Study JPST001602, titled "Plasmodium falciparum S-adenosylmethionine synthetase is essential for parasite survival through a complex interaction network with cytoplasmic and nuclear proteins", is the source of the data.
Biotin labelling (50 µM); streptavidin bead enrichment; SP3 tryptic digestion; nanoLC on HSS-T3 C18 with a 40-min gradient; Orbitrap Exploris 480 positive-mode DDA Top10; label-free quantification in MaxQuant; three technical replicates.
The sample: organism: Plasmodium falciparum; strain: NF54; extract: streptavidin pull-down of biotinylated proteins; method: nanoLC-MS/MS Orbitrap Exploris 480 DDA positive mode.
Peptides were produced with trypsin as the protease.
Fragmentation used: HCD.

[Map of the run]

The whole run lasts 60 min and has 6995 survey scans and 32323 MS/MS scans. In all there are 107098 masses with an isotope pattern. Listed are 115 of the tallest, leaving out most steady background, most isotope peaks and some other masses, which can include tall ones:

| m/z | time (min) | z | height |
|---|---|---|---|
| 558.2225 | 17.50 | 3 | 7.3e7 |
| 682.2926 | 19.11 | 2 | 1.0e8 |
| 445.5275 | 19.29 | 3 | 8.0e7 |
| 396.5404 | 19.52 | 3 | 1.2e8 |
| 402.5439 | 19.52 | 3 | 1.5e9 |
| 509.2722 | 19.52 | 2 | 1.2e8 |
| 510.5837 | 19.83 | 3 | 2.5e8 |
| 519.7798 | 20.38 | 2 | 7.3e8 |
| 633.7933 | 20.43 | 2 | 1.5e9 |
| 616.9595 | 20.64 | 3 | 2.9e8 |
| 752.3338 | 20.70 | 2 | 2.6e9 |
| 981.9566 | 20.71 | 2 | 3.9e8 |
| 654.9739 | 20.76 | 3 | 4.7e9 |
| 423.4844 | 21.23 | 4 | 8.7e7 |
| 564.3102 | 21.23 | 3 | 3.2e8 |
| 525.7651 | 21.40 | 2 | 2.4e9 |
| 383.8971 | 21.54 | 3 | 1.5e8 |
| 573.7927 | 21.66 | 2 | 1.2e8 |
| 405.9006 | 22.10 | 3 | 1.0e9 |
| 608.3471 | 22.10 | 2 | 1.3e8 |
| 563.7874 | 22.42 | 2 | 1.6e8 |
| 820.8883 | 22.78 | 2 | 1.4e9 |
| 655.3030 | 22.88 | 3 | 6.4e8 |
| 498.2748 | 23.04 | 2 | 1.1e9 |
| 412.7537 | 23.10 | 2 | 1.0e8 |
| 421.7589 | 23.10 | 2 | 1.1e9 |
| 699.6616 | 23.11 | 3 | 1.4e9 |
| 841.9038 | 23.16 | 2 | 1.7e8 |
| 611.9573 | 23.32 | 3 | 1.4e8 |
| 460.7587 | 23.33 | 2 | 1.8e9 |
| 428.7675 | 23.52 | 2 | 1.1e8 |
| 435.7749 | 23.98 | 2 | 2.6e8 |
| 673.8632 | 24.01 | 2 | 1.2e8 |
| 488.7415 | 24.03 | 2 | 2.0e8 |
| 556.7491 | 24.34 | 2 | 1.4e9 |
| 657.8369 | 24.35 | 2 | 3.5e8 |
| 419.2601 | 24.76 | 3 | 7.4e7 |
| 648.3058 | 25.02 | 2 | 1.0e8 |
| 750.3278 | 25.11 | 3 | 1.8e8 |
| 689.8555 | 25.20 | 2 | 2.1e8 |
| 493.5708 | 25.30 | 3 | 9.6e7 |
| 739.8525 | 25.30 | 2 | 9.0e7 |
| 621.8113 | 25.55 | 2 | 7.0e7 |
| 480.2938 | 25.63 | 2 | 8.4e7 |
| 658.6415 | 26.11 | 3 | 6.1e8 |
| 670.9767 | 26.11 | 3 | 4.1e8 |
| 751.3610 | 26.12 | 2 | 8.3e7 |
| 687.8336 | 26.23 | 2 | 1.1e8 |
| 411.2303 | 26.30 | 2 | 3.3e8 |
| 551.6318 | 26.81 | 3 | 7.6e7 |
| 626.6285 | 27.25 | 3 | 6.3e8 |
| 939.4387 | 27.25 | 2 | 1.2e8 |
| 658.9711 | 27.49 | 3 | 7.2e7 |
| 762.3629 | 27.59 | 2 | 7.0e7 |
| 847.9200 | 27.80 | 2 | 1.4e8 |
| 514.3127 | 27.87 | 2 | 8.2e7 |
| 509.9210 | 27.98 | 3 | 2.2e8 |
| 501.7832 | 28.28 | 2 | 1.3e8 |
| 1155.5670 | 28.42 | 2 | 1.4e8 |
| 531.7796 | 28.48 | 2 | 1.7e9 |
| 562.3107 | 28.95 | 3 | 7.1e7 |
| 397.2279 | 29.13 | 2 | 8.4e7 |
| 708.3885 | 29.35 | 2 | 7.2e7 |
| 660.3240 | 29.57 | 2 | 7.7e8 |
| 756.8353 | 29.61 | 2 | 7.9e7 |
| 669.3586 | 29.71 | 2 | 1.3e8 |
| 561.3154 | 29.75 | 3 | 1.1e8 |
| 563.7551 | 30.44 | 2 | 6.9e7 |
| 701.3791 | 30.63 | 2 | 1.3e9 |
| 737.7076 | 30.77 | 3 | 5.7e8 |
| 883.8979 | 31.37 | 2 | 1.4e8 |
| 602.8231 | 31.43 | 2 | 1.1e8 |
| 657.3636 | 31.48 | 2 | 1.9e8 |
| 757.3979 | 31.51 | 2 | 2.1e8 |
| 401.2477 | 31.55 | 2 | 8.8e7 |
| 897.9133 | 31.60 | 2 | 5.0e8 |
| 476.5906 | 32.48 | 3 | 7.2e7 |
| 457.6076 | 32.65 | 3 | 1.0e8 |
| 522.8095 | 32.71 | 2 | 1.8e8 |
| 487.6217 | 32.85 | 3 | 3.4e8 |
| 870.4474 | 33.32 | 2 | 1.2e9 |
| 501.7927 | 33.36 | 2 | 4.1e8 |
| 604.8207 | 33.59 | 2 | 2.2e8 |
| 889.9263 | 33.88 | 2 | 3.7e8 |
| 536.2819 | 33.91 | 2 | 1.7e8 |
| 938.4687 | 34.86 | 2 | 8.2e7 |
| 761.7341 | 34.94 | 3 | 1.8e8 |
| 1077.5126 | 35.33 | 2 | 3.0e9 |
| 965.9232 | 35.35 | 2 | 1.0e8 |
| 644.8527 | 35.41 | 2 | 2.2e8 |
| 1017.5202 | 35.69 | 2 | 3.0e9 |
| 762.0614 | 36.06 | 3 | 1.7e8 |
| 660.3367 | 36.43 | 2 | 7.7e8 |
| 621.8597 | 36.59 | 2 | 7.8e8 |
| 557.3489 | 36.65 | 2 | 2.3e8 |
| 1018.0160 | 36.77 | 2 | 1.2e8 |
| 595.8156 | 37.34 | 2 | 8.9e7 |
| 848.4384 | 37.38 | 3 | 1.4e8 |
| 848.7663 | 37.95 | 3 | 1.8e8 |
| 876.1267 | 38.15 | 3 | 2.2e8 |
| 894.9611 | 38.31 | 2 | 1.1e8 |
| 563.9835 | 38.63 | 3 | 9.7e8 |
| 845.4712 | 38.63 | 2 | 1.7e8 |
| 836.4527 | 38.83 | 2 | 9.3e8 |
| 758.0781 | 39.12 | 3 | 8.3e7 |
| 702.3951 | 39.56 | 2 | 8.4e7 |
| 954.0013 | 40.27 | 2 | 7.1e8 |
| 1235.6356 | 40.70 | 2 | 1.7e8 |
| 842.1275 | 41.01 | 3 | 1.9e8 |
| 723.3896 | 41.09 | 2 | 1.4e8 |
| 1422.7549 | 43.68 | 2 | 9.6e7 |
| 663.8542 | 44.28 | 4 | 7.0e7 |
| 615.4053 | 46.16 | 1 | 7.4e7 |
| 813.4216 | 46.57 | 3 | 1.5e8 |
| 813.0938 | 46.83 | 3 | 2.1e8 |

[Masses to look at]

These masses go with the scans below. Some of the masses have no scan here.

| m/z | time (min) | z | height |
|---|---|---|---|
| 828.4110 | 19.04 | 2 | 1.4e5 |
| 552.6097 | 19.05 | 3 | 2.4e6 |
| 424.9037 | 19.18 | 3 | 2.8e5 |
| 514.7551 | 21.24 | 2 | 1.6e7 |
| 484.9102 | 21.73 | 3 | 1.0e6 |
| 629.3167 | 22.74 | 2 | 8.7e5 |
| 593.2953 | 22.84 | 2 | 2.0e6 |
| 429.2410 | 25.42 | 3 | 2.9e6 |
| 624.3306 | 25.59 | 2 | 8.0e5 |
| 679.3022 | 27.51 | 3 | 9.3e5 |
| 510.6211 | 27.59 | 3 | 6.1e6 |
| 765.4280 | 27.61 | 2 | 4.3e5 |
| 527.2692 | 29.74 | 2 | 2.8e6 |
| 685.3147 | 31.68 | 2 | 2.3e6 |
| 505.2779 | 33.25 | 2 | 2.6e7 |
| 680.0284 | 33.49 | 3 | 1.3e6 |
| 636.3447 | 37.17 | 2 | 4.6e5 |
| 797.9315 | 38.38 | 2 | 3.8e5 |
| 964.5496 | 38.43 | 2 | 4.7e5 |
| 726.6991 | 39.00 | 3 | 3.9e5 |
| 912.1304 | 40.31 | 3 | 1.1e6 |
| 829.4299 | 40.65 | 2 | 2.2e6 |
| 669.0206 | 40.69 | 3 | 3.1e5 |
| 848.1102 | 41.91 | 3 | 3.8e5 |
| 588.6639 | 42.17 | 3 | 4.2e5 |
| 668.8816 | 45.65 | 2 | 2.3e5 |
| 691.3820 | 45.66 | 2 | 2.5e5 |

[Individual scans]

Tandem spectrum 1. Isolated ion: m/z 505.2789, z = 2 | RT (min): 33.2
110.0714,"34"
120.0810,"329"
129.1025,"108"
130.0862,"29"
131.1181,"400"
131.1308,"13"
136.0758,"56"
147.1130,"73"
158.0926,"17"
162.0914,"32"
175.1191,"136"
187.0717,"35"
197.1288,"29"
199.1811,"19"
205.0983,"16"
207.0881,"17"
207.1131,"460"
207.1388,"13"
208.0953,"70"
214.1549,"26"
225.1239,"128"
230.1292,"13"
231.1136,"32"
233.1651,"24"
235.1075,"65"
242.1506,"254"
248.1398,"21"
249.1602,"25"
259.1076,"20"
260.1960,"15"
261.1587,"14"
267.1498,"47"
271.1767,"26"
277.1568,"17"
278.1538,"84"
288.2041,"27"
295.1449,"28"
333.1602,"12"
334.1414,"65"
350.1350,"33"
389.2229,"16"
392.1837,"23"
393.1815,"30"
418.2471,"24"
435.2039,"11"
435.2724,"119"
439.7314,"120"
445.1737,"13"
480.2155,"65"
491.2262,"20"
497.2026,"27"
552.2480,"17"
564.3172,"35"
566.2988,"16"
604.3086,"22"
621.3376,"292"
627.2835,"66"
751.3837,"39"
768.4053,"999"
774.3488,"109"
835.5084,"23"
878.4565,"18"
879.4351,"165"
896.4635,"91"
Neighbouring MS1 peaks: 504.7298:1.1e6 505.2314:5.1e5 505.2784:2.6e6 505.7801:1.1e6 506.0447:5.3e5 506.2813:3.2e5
What each peak is:
y6+: 768.4053
immonium F: 120.0810
y5+: 621.3376
b2+: 242.1506
y7-NH3+: 879.4351
y1+: 175.1191
b2-NH3+: 225.1239
y7-H2O++: 439.7314
y3+: 435.2724
y7+: 896.4635
int(FGE): 334.1414
y6-NH3+: 751.3837
y4+: 564.3172
int(GE): 187.0717
y2+: 288.2041
y2-NH3+: 271.1767
a2+: 214.1549
y3-NH3+: 418.2471
int(FI-CO): 233.1651
y5-NH3+: 604.3086
y7-H2O+: 878.4565
y1-NH3+: 158.0926
b3+: 389.2229
int(FG): 205.0983
int(FI): 261.1587
Possible identities:
1. LQFGEFIR [99%]
Looks chimeric with: SFFFSDMK/2 at m/z 504.73, with y1+ 147.1130, b2+ 235.1075, y2+ 278.1538, y3+ 393.1815, y4+ 480.2155, y5+ 627.2835, y6+ 774.3488

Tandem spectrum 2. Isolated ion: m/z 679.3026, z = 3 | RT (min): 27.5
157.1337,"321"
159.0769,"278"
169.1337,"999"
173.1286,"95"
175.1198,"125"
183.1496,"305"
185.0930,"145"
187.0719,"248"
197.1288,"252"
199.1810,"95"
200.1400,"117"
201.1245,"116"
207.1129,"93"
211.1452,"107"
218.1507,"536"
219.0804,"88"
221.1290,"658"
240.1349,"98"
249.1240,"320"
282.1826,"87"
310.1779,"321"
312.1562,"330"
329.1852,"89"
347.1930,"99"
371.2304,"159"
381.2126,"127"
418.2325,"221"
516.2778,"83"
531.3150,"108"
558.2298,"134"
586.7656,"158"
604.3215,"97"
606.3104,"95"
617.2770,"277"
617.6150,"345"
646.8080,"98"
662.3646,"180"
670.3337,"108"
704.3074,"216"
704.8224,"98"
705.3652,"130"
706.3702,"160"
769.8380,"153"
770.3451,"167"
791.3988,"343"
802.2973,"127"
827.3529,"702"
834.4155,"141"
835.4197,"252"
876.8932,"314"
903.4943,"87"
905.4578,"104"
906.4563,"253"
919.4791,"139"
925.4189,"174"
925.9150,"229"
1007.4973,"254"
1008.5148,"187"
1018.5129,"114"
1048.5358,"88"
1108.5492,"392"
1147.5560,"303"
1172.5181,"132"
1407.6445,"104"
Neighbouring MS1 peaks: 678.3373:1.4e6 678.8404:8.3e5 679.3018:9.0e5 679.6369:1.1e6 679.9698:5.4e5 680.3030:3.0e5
What each peak is:
y14++: 827.3529
y2+: 218.1507
y16+++ isotope: 617.6150
y7+: 791.3988
int(DPV): 312.1562
y15++: 876.8932
a2+: 159.0769
y16+++: 617.2770
b2+: 187.0719
y16++ isotope: 925.9150
y4+: 418.2325
y12++: 704.3074
y6+: 662.3646
y16++: 925.4189
y13++ isotope: 770.3451
y13++: 769.8380
y8+: 919.4791
y2-H2O+: 200.1400
y2-NH3+: 201.1245
y5+: 531.3150
y12+: 1407.6445
y3+: 347.1930
y11++: 646.8080
y3-H2O+: 329.1852
y9+: 1048.5358
Possible identities:
1. ADPVDMDEDEKEMLAEAK [99%]

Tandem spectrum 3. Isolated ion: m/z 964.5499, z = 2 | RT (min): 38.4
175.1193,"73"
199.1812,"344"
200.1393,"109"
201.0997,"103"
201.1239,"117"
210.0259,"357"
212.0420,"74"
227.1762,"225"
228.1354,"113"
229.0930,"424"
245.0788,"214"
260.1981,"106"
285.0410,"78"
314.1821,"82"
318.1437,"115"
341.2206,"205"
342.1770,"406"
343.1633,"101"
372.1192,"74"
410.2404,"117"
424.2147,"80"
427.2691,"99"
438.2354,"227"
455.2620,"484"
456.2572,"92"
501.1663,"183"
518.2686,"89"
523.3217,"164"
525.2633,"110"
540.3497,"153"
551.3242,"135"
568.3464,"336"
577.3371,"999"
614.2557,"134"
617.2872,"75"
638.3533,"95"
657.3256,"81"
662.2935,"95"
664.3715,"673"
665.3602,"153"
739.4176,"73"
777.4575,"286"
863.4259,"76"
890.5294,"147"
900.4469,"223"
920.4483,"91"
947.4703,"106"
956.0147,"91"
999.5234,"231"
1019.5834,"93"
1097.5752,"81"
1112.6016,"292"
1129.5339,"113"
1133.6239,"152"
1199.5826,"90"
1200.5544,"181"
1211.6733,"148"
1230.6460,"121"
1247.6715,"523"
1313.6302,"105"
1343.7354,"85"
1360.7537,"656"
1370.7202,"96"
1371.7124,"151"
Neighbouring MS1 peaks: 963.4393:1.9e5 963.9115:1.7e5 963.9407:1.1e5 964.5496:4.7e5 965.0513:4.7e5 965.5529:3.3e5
What each peak is:
y5+: 577.3371
y6+: 664.3715
y12+: 1360.7537
y11+: 1247.6715
b4+: 455.2620
int(NN): 229.0930
int(INN): 342.1770
a2+: 199.1812
b5+: 568.3464
y7+: 777.4575
b4-NH3+: 438.2354
b2+: 227.1762
b3+: 341.2206
a5+: 540.3497
y10+: 1133.6239
y8+: 890.5294
b5-NH3+: 551.3242
y11-NH3+: 1230.6460
int(LS): 201.1239
int(PGY): 318.1437
int(IN): 228.1354
int(IN-CO): 200.1393
y2+: 260.1981
int(NN-CO): 201.0997
a4+: 427.2691
y9+: 1019.5834
y12-NH3+: 1343.7354
Possible identities:
1. LINNIINNEILSPGYIK [99%]

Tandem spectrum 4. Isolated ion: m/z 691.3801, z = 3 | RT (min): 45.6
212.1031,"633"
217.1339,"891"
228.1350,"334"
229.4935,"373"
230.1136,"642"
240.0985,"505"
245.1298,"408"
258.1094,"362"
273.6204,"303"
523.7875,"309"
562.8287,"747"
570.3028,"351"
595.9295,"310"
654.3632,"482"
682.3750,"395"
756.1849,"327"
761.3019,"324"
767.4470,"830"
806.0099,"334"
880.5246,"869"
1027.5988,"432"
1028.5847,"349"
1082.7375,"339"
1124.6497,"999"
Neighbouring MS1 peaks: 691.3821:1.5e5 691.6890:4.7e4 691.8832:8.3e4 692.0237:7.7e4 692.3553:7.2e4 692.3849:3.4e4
What each peak is: no ion series assigned
Possible identities: no peptide assigned

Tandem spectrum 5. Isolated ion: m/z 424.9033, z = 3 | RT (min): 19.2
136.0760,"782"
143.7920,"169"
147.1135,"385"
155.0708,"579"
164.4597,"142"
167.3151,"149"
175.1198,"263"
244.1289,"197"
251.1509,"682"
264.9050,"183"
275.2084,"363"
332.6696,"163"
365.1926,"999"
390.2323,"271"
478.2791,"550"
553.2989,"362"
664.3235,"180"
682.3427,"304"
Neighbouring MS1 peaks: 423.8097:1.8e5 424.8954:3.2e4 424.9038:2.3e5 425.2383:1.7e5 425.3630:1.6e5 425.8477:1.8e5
What each peak is:
b3+: 365.1926
immonium Y: 136.0760
b2+: 251.1509
b4+: 478.2791
y1+: 147.1135
y2+: 275.2084
y4+: 553.2989
y5+: 682.3427
y3+: 390.2323
int(DK): 244.1289
y5-H2O++: 332.6696
Possible identities:
1. IHNLIEYDKK [99%]

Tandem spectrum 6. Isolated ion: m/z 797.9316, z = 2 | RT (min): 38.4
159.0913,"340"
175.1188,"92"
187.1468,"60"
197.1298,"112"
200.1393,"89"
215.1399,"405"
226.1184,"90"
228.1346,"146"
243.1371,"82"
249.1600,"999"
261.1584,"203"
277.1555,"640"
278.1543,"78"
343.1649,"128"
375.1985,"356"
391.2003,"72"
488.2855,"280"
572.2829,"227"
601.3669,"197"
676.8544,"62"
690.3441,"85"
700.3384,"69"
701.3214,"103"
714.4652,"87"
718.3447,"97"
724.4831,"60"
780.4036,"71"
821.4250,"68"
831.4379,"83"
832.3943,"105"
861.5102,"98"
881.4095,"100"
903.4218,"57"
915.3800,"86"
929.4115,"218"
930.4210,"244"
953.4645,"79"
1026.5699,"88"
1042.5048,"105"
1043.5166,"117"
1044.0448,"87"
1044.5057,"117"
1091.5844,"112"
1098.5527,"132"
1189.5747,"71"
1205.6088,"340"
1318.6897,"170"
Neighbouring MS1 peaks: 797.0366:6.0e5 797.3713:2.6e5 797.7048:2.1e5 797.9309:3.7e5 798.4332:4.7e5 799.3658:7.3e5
What each peak is:
a2+: 249.1600
b2+: 277.1555
y3+: 375.1985
y10+: 1205.6088
y4+: 488.2855
y2+: 261.1584
y5+: 601.3669
y11+: 1318.6897
int(IN): 228.1346
y9+: 1091.5844
b7+: 881.4095
y7+: 861.5102
int(IN-CO): 200.1393
int(YIN): 391.2003
Possible identities:
1. LYINDDFLLINNK [99%]
Looks chimeric with: ELYTLDDMDHLLPMEPGNER/3 at m/z 796.70, with y1+ 175.1188, y5+ 572.2829, y6+ 701.3214, y8+ 929.4115, y9+ 1042.5048

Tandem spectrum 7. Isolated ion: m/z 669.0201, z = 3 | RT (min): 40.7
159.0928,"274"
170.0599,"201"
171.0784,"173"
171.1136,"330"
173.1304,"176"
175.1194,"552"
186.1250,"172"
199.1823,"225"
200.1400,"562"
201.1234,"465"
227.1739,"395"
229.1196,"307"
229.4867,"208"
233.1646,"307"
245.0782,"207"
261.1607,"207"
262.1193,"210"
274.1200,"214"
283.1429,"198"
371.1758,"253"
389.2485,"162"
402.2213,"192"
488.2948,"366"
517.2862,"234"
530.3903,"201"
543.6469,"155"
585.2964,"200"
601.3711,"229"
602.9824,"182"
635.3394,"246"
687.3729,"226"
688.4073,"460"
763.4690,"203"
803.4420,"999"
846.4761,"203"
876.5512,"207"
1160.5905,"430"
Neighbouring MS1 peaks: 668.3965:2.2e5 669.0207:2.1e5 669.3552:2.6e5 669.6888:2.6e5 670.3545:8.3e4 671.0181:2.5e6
What each peak is:
y7+: 803.4420
y1+: 175.1194
y6+: 688.4073
y10+: 1160.5905
y4+: 488.2948
a2+: 171.1136
int(PC(cam)I): 371.1758
y16+++: 635.3394
y5+: 601.3711
b5+: 585.2964
y7++: 402.2213
y15+++: 602.9824
Possible identities:
1. TPC(cam)IIFIDEIDSIANKR [90%]

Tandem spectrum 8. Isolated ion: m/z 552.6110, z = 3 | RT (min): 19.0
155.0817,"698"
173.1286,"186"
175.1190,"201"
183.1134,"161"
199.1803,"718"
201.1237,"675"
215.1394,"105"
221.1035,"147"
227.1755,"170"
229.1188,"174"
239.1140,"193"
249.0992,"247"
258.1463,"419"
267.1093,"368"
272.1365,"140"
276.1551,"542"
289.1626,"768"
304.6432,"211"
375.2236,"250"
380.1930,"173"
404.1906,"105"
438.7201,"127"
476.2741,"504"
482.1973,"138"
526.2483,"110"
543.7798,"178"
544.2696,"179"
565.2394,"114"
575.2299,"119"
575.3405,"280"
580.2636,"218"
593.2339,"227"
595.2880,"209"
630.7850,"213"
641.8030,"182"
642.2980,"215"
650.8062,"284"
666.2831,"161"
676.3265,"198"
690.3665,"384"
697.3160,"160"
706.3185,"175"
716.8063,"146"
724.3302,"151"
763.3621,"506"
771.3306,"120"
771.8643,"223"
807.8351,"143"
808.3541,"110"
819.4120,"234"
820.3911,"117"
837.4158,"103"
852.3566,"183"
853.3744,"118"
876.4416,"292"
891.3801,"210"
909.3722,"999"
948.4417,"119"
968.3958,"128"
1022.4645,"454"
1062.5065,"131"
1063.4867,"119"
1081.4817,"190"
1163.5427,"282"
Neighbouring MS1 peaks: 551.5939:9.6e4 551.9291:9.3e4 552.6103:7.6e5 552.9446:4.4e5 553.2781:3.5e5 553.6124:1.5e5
What each peak is:
a2+: 199.1803
y2+: 276.1551
y13-NH3++: 763.3621
y4+: 476.2741
y2-H2O+: 258.1463
y6+: 690.3665
y11++: 650.8062
y10+: 1163.5427
y5+: 575.3405
y3+: 375.2236
y7+: 819.4120
y13++: 771.8643
y11-NH3++: 642.2980
b9+: 1081.4817
y11-H2O++: 641.8030
y12-H2O++: 706.3185
int(LEH): 380.1930
b2+: 227.1755
int(EHTN): 482.1973
y9+: 1062.5065
y8+: 948.4417
b7-NH3+: 820.3911
b7+: 837.4158
Possible identities:
1. ILEHTNEEDVTVEK [99%]

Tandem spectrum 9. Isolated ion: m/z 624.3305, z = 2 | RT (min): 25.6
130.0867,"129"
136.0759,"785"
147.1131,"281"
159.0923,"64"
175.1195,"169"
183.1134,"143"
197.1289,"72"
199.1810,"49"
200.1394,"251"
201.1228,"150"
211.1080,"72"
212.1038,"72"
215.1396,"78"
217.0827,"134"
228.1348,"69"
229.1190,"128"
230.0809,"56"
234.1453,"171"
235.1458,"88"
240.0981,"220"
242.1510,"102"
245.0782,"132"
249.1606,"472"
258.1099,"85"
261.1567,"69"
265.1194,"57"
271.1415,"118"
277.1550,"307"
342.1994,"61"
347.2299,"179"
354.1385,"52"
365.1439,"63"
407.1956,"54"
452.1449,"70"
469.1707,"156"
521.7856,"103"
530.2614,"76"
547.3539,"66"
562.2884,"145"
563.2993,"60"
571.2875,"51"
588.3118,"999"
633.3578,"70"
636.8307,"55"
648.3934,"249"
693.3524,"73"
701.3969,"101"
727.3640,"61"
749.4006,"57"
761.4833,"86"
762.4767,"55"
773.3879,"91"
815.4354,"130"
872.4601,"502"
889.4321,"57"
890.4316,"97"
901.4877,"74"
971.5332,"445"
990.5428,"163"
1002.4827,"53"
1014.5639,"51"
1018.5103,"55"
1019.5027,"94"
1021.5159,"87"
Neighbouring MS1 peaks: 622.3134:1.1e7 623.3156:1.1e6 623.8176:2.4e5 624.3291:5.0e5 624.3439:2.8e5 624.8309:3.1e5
What each peak is:
y1+: 147.1131
y6+: 648.3934
b2-H2O+: 240.0981
y3+: 347.2299
y2+: 234.1453
y9+: 990.5428
b4-H2O+: 469.1707
y1-NH3+: 130.0867
y7+: 761.4833
b2+: 258.1099
y5+: 547.3539
b3-H2O+: 354.1385
Possible identities:
1. EQNDITTVLSK [99%]
Looks chimeric with: LYVGNIPGSATR/2 at m/z 624.34, with y1+ 175.1195, b2+ 277.1550, y6+ 588.3118, y7+ 701.3969, y8+ 815.4354, y9+ 872.4601, y10+ 971.5332

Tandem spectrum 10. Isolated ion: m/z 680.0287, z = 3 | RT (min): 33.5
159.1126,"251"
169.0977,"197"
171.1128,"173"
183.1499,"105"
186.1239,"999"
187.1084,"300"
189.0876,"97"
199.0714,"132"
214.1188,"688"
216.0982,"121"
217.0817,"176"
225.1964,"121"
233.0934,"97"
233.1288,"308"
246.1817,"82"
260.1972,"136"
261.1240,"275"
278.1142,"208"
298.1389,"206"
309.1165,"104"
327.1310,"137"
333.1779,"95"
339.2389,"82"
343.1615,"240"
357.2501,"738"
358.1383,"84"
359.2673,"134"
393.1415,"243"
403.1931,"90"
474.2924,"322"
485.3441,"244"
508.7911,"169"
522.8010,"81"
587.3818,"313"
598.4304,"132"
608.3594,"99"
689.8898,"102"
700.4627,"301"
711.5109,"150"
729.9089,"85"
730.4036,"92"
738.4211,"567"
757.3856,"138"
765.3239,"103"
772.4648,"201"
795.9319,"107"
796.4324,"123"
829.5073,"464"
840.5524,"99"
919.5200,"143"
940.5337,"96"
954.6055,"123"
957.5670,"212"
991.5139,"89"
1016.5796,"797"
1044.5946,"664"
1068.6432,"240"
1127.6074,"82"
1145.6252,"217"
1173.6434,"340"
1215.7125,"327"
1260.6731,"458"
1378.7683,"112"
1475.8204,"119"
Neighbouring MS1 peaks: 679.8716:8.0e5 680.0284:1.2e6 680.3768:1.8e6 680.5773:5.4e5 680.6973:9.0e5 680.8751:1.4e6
What each peak is:
y3+: 357.2501
y12++: 738.4211
y10+: 1215.7125
y4+: 485.3441
int(YND): 393.1415
y9+: 1068.6432
b2+: 171.1128
y6+: 711.5109
int(NDP): 327.1310
y2+: 260.1972
y5+: 598.4304
y13++ isotope: 796.4324
y8+: 954.6055
y12+: 1475.8204
y11+: 1378.7683
y13++: 795.9319
int(PYFNNE): 765.3239
y11++: 689.8898
y7+: 840.5524
y10++: 608.3594
y12-NH3++: 729.9089
int(NNE): 358.1383
y3-H2O+: 339.2389
Possible identities:
1. GLYNDPYFNNEIIKPLK [99%]

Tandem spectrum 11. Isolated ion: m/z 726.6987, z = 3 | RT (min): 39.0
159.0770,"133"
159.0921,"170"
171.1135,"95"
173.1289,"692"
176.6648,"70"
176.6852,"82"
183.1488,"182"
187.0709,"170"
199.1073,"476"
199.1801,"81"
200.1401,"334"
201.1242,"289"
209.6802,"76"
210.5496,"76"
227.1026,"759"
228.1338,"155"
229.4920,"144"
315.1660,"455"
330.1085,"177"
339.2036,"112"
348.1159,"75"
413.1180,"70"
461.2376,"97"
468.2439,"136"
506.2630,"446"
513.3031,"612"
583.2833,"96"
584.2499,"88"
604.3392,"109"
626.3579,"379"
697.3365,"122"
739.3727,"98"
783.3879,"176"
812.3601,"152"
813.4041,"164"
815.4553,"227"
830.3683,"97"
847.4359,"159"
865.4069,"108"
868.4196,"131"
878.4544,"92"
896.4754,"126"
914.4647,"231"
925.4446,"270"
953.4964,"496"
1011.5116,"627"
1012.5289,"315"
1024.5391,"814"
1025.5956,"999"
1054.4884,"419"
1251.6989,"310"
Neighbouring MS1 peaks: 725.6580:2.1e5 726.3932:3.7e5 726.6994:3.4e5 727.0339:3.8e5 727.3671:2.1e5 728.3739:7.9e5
What each peak is:
y8+: 1011.5116
y8++: 506.2630
b9+: 1054.4884
b8+: 925.4446
y7+: 914.4647
b2+: 187.0709
b7+: 812.3601
a2+: 159.0770
b6+: 697.3365
b5+: 584.2499
Possible identities:
1. GEPYHLDIELPTYNEFIK [99%]

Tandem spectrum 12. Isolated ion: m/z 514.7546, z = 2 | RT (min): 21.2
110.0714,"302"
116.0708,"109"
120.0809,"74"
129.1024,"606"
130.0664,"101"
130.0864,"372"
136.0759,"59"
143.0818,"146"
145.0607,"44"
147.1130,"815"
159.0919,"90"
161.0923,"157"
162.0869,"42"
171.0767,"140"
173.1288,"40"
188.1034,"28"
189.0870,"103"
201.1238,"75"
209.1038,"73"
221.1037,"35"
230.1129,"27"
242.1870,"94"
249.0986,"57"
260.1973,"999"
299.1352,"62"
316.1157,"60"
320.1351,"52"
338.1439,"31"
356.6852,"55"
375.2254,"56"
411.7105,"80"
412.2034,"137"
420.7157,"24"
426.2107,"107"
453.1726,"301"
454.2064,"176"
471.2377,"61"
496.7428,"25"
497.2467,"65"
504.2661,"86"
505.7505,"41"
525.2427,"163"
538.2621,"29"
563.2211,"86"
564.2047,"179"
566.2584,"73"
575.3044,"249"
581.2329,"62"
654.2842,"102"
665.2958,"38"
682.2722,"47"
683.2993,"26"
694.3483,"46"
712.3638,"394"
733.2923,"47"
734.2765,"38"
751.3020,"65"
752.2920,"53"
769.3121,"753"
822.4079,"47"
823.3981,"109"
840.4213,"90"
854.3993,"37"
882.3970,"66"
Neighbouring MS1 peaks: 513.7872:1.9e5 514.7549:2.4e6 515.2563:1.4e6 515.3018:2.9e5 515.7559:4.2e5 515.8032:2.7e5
What each peak is: no ion series assigned
Possible identities: no confident match

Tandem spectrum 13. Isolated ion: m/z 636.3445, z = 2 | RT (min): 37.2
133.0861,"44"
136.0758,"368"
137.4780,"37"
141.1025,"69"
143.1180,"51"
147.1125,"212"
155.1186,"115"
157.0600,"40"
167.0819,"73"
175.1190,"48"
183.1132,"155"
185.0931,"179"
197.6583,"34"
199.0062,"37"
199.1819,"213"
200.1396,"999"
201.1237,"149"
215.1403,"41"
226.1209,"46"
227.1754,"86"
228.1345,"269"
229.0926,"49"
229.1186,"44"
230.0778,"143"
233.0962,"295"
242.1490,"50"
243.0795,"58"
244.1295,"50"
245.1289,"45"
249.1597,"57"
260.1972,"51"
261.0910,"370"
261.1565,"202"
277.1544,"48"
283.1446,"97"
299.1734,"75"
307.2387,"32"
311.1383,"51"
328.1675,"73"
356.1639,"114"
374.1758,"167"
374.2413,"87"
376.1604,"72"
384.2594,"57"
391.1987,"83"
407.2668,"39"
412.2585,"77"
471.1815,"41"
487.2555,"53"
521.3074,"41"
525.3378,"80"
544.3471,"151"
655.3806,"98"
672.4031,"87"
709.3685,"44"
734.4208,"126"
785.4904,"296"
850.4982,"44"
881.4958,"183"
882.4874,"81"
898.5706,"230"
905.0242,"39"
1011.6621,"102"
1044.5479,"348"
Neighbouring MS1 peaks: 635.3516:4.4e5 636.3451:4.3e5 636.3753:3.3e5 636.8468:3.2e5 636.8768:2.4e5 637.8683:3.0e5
What each peak is:
a2+: 200.1396
immonium Y: 136.0758
y8+: 1044.5479
b2+: 228.1345
y1+: 147.1125
y7+: 881.4958
b3-NH3+: 374.1758
y6+: 734.4208
b3+: 391.1987
int(NNF): 376.1604
y2+: 260.1972
y4+: 521.3074
y3+: 407.2668
Possible identities:
1. NIYFVNNFLK [99%]
Looks chimeric with: EMIILQGIINK/2 at m/z 636.38, with b2+ 261.0910, y2+ 261.1565, y3+ 374.2413, b4+ 487.2555, y5+ 544.3471, y6+ 672.4031, y7+ 785.4904, y8+ 898.5706, y9+ 1011.6621

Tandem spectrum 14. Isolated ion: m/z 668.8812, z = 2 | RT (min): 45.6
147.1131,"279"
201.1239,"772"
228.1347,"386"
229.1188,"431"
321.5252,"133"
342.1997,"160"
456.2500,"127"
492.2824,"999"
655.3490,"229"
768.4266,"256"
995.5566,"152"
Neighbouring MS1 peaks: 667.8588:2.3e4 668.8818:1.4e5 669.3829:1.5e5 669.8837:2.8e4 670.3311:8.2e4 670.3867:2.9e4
What each peak is:
y4+: 492.2824
a2+: 201.1239
b2+: 229.1188
int(IN): 228.1347
y1+: 147.1131
y6+: 768.4266
y5+: 655.3490
b3+: 342.1997
y8+: 995.5566
b4+: 456.2500
Possible identities:
1. DIINLLYPFTK [99%]

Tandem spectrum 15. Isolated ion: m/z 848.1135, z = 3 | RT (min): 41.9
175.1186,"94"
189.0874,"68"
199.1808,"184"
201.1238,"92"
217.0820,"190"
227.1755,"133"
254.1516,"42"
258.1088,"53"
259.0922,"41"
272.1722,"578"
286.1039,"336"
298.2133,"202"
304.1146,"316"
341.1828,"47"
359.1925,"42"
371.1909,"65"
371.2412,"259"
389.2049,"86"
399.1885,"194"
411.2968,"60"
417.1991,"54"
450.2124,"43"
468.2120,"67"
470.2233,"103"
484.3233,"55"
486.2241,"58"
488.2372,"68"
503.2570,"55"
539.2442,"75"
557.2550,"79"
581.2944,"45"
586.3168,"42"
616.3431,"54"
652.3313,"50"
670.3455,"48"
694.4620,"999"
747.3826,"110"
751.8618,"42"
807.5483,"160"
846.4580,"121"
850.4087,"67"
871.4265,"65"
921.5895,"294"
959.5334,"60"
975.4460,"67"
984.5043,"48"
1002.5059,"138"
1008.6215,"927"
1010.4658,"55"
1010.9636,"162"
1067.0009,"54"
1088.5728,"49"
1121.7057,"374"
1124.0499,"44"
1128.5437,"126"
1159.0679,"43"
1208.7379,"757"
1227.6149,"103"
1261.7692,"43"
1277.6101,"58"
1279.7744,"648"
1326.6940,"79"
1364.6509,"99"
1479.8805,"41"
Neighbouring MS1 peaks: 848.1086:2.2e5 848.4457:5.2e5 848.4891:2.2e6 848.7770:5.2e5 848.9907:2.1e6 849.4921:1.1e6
What each peak is:
b9+: 1128.5437
y7+: 846.4580
y6+: 747.3826
b10+: 1227.6149
b11+: 1326.6940
y8+: 959.5334
y4-NH3+: 486.2241
y4+: 503.2570
y5+: 616.3431
y9+: 1088.5728
Possible identities:
1. KIEEQIEEEVVQEIVMINNQK [90%]
Looks chimeric with: SESIASLSNIPLLVPR/2 at m/z 848.49, with y1+ 175.1186, b2+ 217.0820, y2+ 272.1722, b3+ 304.1146, y3+ 371.2412, b4+ 417.1991, y4+ 484.3233, b5+ 488.2372, y6+ 694.4620, y7+ 807.5483, y8+ 921.5895, b10+ 1002.5059, y9+ 1008.6215, y10+ 1121.7057, y11+ 1208.7379, y12+ 1279.7744

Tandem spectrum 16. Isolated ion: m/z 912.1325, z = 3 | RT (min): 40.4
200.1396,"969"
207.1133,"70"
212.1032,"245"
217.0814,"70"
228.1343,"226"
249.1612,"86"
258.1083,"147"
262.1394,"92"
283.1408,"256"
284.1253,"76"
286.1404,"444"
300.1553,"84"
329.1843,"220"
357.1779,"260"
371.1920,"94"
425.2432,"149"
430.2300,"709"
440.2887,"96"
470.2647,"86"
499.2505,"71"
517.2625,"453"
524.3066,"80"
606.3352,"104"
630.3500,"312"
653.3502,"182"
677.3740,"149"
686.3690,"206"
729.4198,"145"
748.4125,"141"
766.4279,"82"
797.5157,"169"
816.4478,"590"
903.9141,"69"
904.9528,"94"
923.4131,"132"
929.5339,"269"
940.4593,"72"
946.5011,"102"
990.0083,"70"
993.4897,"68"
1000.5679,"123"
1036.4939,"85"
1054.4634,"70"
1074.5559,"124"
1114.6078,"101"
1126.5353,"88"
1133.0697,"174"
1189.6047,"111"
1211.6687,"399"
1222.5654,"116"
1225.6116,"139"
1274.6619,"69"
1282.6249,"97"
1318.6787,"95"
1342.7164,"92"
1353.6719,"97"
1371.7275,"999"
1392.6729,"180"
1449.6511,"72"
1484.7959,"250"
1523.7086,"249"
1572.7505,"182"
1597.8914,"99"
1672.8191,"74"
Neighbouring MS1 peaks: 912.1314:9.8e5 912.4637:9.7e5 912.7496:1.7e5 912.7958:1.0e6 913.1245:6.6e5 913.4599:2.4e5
What each peak is: no ion series assigned
Possible identities: unassigned
Several fragments fit a peptide of similar m/z: NITDADDETYIIPTVQSTFHDIVK/3 at m/z 912.46, with b2+ 228.1343, b3+ 329.1843, y8+ 946.5011, y9+ 1074.5559, y12+ 1371.7275, y14+ 1597.8914

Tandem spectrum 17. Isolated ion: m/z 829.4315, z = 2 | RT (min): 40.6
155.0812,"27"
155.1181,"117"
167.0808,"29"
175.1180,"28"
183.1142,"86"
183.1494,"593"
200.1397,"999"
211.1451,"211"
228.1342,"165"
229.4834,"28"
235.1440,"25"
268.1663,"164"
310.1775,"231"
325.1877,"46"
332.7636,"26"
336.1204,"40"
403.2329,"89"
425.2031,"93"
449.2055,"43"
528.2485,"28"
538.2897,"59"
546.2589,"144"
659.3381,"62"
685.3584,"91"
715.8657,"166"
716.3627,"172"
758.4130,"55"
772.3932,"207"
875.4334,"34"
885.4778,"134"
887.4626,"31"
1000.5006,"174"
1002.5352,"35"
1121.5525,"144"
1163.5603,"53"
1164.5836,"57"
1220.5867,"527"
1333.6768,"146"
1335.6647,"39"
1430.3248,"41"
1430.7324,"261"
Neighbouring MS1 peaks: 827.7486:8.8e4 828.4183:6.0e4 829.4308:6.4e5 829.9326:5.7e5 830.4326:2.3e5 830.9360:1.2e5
What each peak is:
a2+: 200.1397
int(IP-CO): 183.1494
y10+: 1220.5867
y12+: 1430.7324
y2+: 310.1775
int(IP): 211.1451
y6+: 772.3932
y8+: 1000.5006
y12++ isotope: 716.3627
y12++: 715.8657
b2+: 228.1342
int(PLG): 268.1663
y11+: 1333.6768
int(PLGYD): 546.2589
y7+: 885.4778
y3+: 425.2031
y5+: 685.3584
int(PLGYDI): 659.3381
y4+: 538.2897
y9+: 1163.5603
b3+: 325.1877
int(LGYD): 449.2055
int(GYD): 336.1204
Possible identities:
1. NIPLGYDISFLDYK [99%]

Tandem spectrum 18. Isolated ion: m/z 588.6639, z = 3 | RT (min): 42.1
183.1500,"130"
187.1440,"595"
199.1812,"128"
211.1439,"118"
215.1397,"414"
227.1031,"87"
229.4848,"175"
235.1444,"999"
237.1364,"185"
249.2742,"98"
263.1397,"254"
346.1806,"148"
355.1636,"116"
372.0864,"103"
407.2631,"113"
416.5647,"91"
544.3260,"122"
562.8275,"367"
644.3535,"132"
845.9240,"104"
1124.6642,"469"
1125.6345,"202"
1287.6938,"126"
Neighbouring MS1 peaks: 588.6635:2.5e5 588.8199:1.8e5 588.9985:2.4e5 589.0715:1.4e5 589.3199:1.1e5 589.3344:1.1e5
What each peak is:
a2+: 235.1444
int(TI-CO): 187.1440
y9+: 1124.6642
int(TI): 215.1397
y9++: 562.8275
b2+: 263.1397
b3-H2O+: 346.1806
y10++: 644.3535
y10+: 1287.6938
y4+: 544.3260
int(PEQ): 355.1636
y3+: 407.2631
int(PE): 227.1031
Possible identities:
1. YVTIYPEQIIHLFK [90%]

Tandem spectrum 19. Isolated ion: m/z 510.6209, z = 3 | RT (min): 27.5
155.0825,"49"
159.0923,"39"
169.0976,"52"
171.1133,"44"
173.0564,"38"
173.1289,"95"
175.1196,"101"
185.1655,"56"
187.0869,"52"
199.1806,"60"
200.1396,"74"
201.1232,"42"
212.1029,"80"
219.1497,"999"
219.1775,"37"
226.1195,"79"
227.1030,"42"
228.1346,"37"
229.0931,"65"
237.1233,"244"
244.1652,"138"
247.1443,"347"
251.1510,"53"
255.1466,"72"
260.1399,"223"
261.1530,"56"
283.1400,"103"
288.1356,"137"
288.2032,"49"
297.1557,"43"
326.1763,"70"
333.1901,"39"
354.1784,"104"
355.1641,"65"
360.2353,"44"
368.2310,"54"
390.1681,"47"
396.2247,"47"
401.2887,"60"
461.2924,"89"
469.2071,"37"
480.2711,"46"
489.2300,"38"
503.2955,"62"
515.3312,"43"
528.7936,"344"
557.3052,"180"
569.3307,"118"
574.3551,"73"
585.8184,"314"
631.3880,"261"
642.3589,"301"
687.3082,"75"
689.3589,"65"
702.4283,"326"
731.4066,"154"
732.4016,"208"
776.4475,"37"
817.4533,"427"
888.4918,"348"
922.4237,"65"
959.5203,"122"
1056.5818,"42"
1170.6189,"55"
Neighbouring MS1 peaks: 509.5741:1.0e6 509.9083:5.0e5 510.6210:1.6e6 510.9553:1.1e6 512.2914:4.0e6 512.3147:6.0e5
What each peak is:
a2+: 219.1497
y8+: 817.4533
y9+: 888.4918
b2+: 247.1443
y11++: 528.7936
y7+: 702.4283
y13++: 585.8184
b7+: 642.3589
y6+: 631.3880
y12++: 557.3052
y10+: 959.5203
int(GGPA): 283.1400
int(GGP): 212.1029
int(GPA): 226.1195
int(PAAD): 355.1641
b13+: 1170.6189
int(PA): 169.0976
int(GP): 155.0825
y10++: 480.2711
int(LG): 171.1133
int(GPAA): 297.1557
y11+: 1056.5818
int(LGG): 228.1346
Possible identities:
1. FVLGGPAADAGLTGRK [99%]
Looks chimeric with: LHGDTYLSENLIR/3 at m/z 510.94, with y1+ 175.1196, b2+ 251.1510, y2+ 288.2032, y3+ 401.2887, y4+ 515.3312, b6+ 687.3082, y6+ 731.4066

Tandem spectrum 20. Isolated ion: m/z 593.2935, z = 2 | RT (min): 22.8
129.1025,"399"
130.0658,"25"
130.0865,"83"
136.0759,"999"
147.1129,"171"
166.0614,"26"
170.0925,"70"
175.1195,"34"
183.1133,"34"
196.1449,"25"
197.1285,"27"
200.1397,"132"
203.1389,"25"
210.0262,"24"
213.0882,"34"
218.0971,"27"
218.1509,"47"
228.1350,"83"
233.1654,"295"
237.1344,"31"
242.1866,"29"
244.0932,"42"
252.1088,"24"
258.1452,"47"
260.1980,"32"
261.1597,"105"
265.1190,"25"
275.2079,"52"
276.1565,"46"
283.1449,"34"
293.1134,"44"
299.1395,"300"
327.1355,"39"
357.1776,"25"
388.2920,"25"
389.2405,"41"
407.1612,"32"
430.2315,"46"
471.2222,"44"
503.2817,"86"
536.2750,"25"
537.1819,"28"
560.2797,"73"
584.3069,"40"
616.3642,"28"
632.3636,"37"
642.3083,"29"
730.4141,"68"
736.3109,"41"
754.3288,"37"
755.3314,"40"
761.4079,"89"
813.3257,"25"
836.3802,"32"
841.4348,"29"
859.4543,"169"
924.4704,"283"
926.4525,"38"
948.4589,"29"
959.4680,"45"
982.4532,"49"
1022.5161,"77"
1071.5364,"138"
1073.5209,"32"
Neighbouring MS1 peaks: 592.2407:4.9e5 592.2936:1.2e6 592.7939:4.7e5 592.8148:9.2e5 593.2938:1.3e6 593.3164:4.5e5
What each peak is:
immonium Y: 136.0759
y1-H2O+: 129.1025
a2+: 299.1395
y1+: 147.1129
y7+: 859.4543
int(NI-CO): 200.1397
y4+: 503.2817
y1-NH3+: 130.0865
int(NI): 228.1350
y8+: 1022.5161
y6+: 730.4141
y2-H2O+: 258.1452
y7++: 430.2315
y2+: 276.1565
int(YE): 293.1134
int(ENIN): 471.2222
int(EN): 244.0932
y3+: 389.2405
b2+: 327.1355
y7-H2O+: 841.4348
y5+: 616.3642
int(ENI): 357.1776
int(YE-CO): 265.1190
Possible identities:
1. YYENINIEK [99%]

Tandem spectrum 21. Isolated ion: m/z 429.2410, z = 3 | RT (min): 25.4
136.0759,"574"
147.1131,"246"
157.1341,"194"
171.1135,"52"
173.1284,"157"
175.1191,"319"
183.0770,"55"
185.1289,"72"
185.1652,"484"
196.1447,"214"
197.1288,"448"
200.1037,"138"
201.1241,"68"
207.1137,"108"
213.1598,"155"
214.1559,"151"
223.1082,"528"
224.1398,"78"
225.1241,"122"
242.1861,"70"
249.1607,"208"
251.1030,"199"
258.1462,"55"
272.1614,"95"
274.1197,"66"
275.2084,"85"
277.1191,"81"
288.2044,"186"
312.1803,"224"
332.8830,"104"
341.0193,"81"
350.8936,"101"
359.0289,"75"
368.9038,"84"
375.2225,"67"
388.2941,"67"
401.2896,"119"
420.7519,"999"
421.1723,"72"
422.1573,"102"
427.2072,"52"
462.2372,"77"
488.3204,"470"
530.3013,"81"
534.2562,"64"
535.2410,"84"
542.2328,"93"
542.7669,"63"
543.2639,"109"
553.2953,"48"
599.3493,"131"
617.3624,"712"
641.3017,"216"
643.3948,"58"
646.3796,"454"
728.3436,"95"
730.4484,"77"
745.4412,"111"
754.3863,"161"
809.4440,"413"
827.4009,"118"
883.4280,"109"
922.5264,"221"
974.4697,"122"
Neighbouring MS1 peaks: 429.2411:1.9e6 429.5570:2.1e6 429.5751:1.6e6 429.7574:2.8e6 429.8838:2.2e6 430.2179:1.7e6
What each peak is:
immonium Y: 136.0759
y5+: 646.3796
y6+: 809.4440
y1+: 147.1131
y7+: 922.5264
a2+: 173.1284
y2+: 275.2084
b2+: 201.1241
y3+: 388.2941
Possible identities:
1. ISYIYEELKK [99%]
Looks chimeric with: QLESLIR/2 at m/z 429.76, with y1+ 175.1191, y2+ 288.2044, y3+ 401.2896, y4+ 488.3204, y5+ 617.3624, y6+ 730.4484

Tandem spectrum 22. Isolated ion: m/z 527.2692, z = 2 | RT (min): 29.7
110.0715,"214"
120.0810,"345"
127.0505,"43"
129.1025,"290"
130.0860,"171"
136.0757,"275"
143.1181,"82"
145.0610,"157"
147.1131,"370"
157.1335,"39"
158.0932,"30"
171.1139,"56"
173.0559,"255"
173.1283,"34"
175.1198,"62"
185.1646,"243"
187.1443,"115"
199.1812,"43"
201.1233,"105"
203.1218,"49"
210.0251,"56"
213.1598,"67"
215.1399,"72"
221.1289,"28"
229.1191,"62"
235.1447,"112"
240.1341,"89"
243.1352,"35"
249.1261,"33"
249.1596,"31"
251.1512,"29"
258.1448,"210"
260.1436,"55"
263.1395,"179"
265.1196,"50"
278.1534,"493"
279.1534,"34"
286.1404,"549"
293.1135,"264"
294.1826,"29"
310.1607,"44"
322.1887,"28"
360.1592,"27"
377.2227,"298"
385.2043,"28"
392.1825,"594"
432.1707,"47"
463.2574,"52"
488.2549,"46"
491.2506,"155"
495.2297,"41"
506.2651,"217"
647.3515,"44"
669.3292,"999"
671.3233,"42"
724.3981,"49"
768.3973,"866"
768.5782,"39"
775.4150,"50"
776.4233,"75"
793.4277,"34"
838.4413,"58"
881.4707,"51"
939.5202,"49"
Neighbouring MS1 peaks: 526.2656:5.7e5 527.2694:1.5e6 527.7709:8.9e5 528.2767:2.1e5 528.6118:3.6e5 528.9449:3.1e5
What each peak is:
y5+: 669.3292
y6+: 768.3973
int(VYE): 392.1825
b3+: 286.1404
y2+: 278.1534
y1+: 147.1131
y3+: 377.2227
y1-H2O+: 129.1025
immonium Y: 136.0757
int(YE): 293.1135
b2+: 173.0559
int(LV-CO): 185.1646
y4+: 506.2651
a3+: 258.1448
int(VY): 263.1395
y1-NH3+: 130.0860
a2+: 145.0610
int(VYEV): 491.2506
int(VY-CO): 235.1447
int(EV-CO): 201.1233
int(GL-CO): 143.1181
int(LV): 213.1598
int(EV): 229.1191
int(GL): 171.1139
y2-H2O+: 260.1436
int(YE-CO): 265.1196
y4-H2O+: 488.2549
b4+: 385.2043
int(EVM): 360.1592
Possible identities:
1. DGLVYEVMK [99%]

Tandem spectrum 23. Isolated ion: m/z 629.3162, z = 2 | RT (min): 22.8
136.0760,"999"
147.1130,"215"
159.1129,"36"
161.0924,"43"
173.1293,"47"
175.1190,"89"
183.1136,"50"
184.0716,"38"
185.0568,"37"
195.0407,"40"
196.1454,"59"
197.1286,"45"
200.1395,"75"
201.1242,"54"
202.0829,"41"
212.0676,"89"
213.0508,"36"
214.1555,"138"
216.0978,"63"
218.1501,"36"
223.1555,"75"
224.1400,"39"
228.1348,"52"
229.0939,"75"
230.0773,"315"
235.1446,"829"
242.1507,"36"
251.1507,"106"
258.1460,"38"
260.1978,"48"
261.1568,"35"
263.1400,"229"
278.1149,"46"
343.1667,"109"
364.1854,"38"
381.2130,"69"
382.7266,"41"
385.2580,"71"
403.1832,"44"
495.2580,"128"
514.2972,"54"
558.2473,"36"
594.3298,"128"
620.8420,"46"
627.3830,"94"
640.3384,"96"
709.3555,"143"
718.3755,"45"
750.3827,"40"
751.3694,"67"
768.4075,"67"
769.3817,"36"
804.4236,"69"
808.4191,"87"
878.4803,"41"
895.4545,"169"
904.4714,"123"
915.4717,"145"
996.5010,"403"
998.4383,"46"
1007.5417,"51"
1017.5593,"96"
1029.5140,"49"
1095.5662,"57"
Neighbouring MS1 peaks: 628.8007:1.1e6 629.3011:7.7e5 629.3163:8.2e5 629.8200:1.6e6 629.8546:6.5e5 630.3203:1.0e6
What each peak is:
b2+: 230.0773
y1+: 147.1130
y7+: 915.4717
b3+: 343.1667
y5+: 640.3384
b2-H2O+: 212.0676
y6-NH3+: 751.3694
y6+: 768.4075
y2+: 260.1978
b8+: 998.4383
a2+: 202.0829
y6-H2O+: 750.3827
b2-NH3+: 213.0508
Possible identities:
1. NN(deam)IFQHNEIK [65%]
2. N(deam)NIFQHNEIK [35%]
Localization is not certain.

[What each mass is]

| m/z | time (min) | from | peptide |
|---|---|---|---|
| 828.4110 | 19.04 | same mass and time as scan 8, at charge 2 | ILEHTNEEDVTVEK |
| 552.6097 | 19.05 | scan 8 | ILEHTNEEDVTVEK |
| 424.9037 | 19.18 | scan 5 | IHNLIEYDKK |
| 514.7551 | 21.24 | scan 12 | no label |
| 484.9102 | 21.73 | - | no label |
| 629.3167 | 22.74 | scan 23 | NN(deam)IFQHNEIK (site uncertain) |
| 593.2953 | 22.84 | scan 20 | YYENINIEK |
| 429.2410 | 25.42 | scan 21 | ISYIYEELKK |
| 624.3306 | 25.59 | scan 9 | EQNDITTVLSK |
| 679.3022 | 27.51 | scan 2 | ADPVDMDEDEKEMLAEAK |
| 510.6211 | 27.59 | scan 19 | FVLGGPAADAGLTGRK |
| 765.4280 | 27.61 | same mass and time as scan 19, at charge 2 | FVLGGPAADAGLTGRK |
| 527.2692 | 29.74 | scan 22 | DGLVYEVMK |
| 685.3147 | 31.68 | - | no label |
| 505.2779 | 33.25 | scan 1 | LQFGEFIR |
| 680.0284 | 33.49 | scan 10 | GLYNDPYFNNEIIKPLK |
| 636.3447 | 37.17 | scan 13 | NIYFVNNFLK |
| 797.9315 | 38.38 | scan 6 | LYINDDFLLINNK |
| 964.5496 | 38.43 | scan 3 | LINNIINNEILSPGYIK |
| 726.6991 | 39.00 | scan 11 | GEPYHLDIELPTYNEFIK |
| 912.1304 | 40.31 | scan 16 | no label |
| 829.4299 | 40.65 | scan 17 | NIPLGYDISFLDYK |
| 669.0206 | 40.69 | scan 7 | TPC(cam)IIFIDEIDSIANKR |
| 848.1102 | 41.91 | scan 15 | KIEEQIEEEVVQEIVMINNQK |
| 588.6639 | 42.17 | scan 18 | YVTIYPEQIIHLFK |
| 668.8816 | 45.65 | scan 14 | DIINLLYPFTK |
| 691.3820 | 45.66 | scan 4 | no label |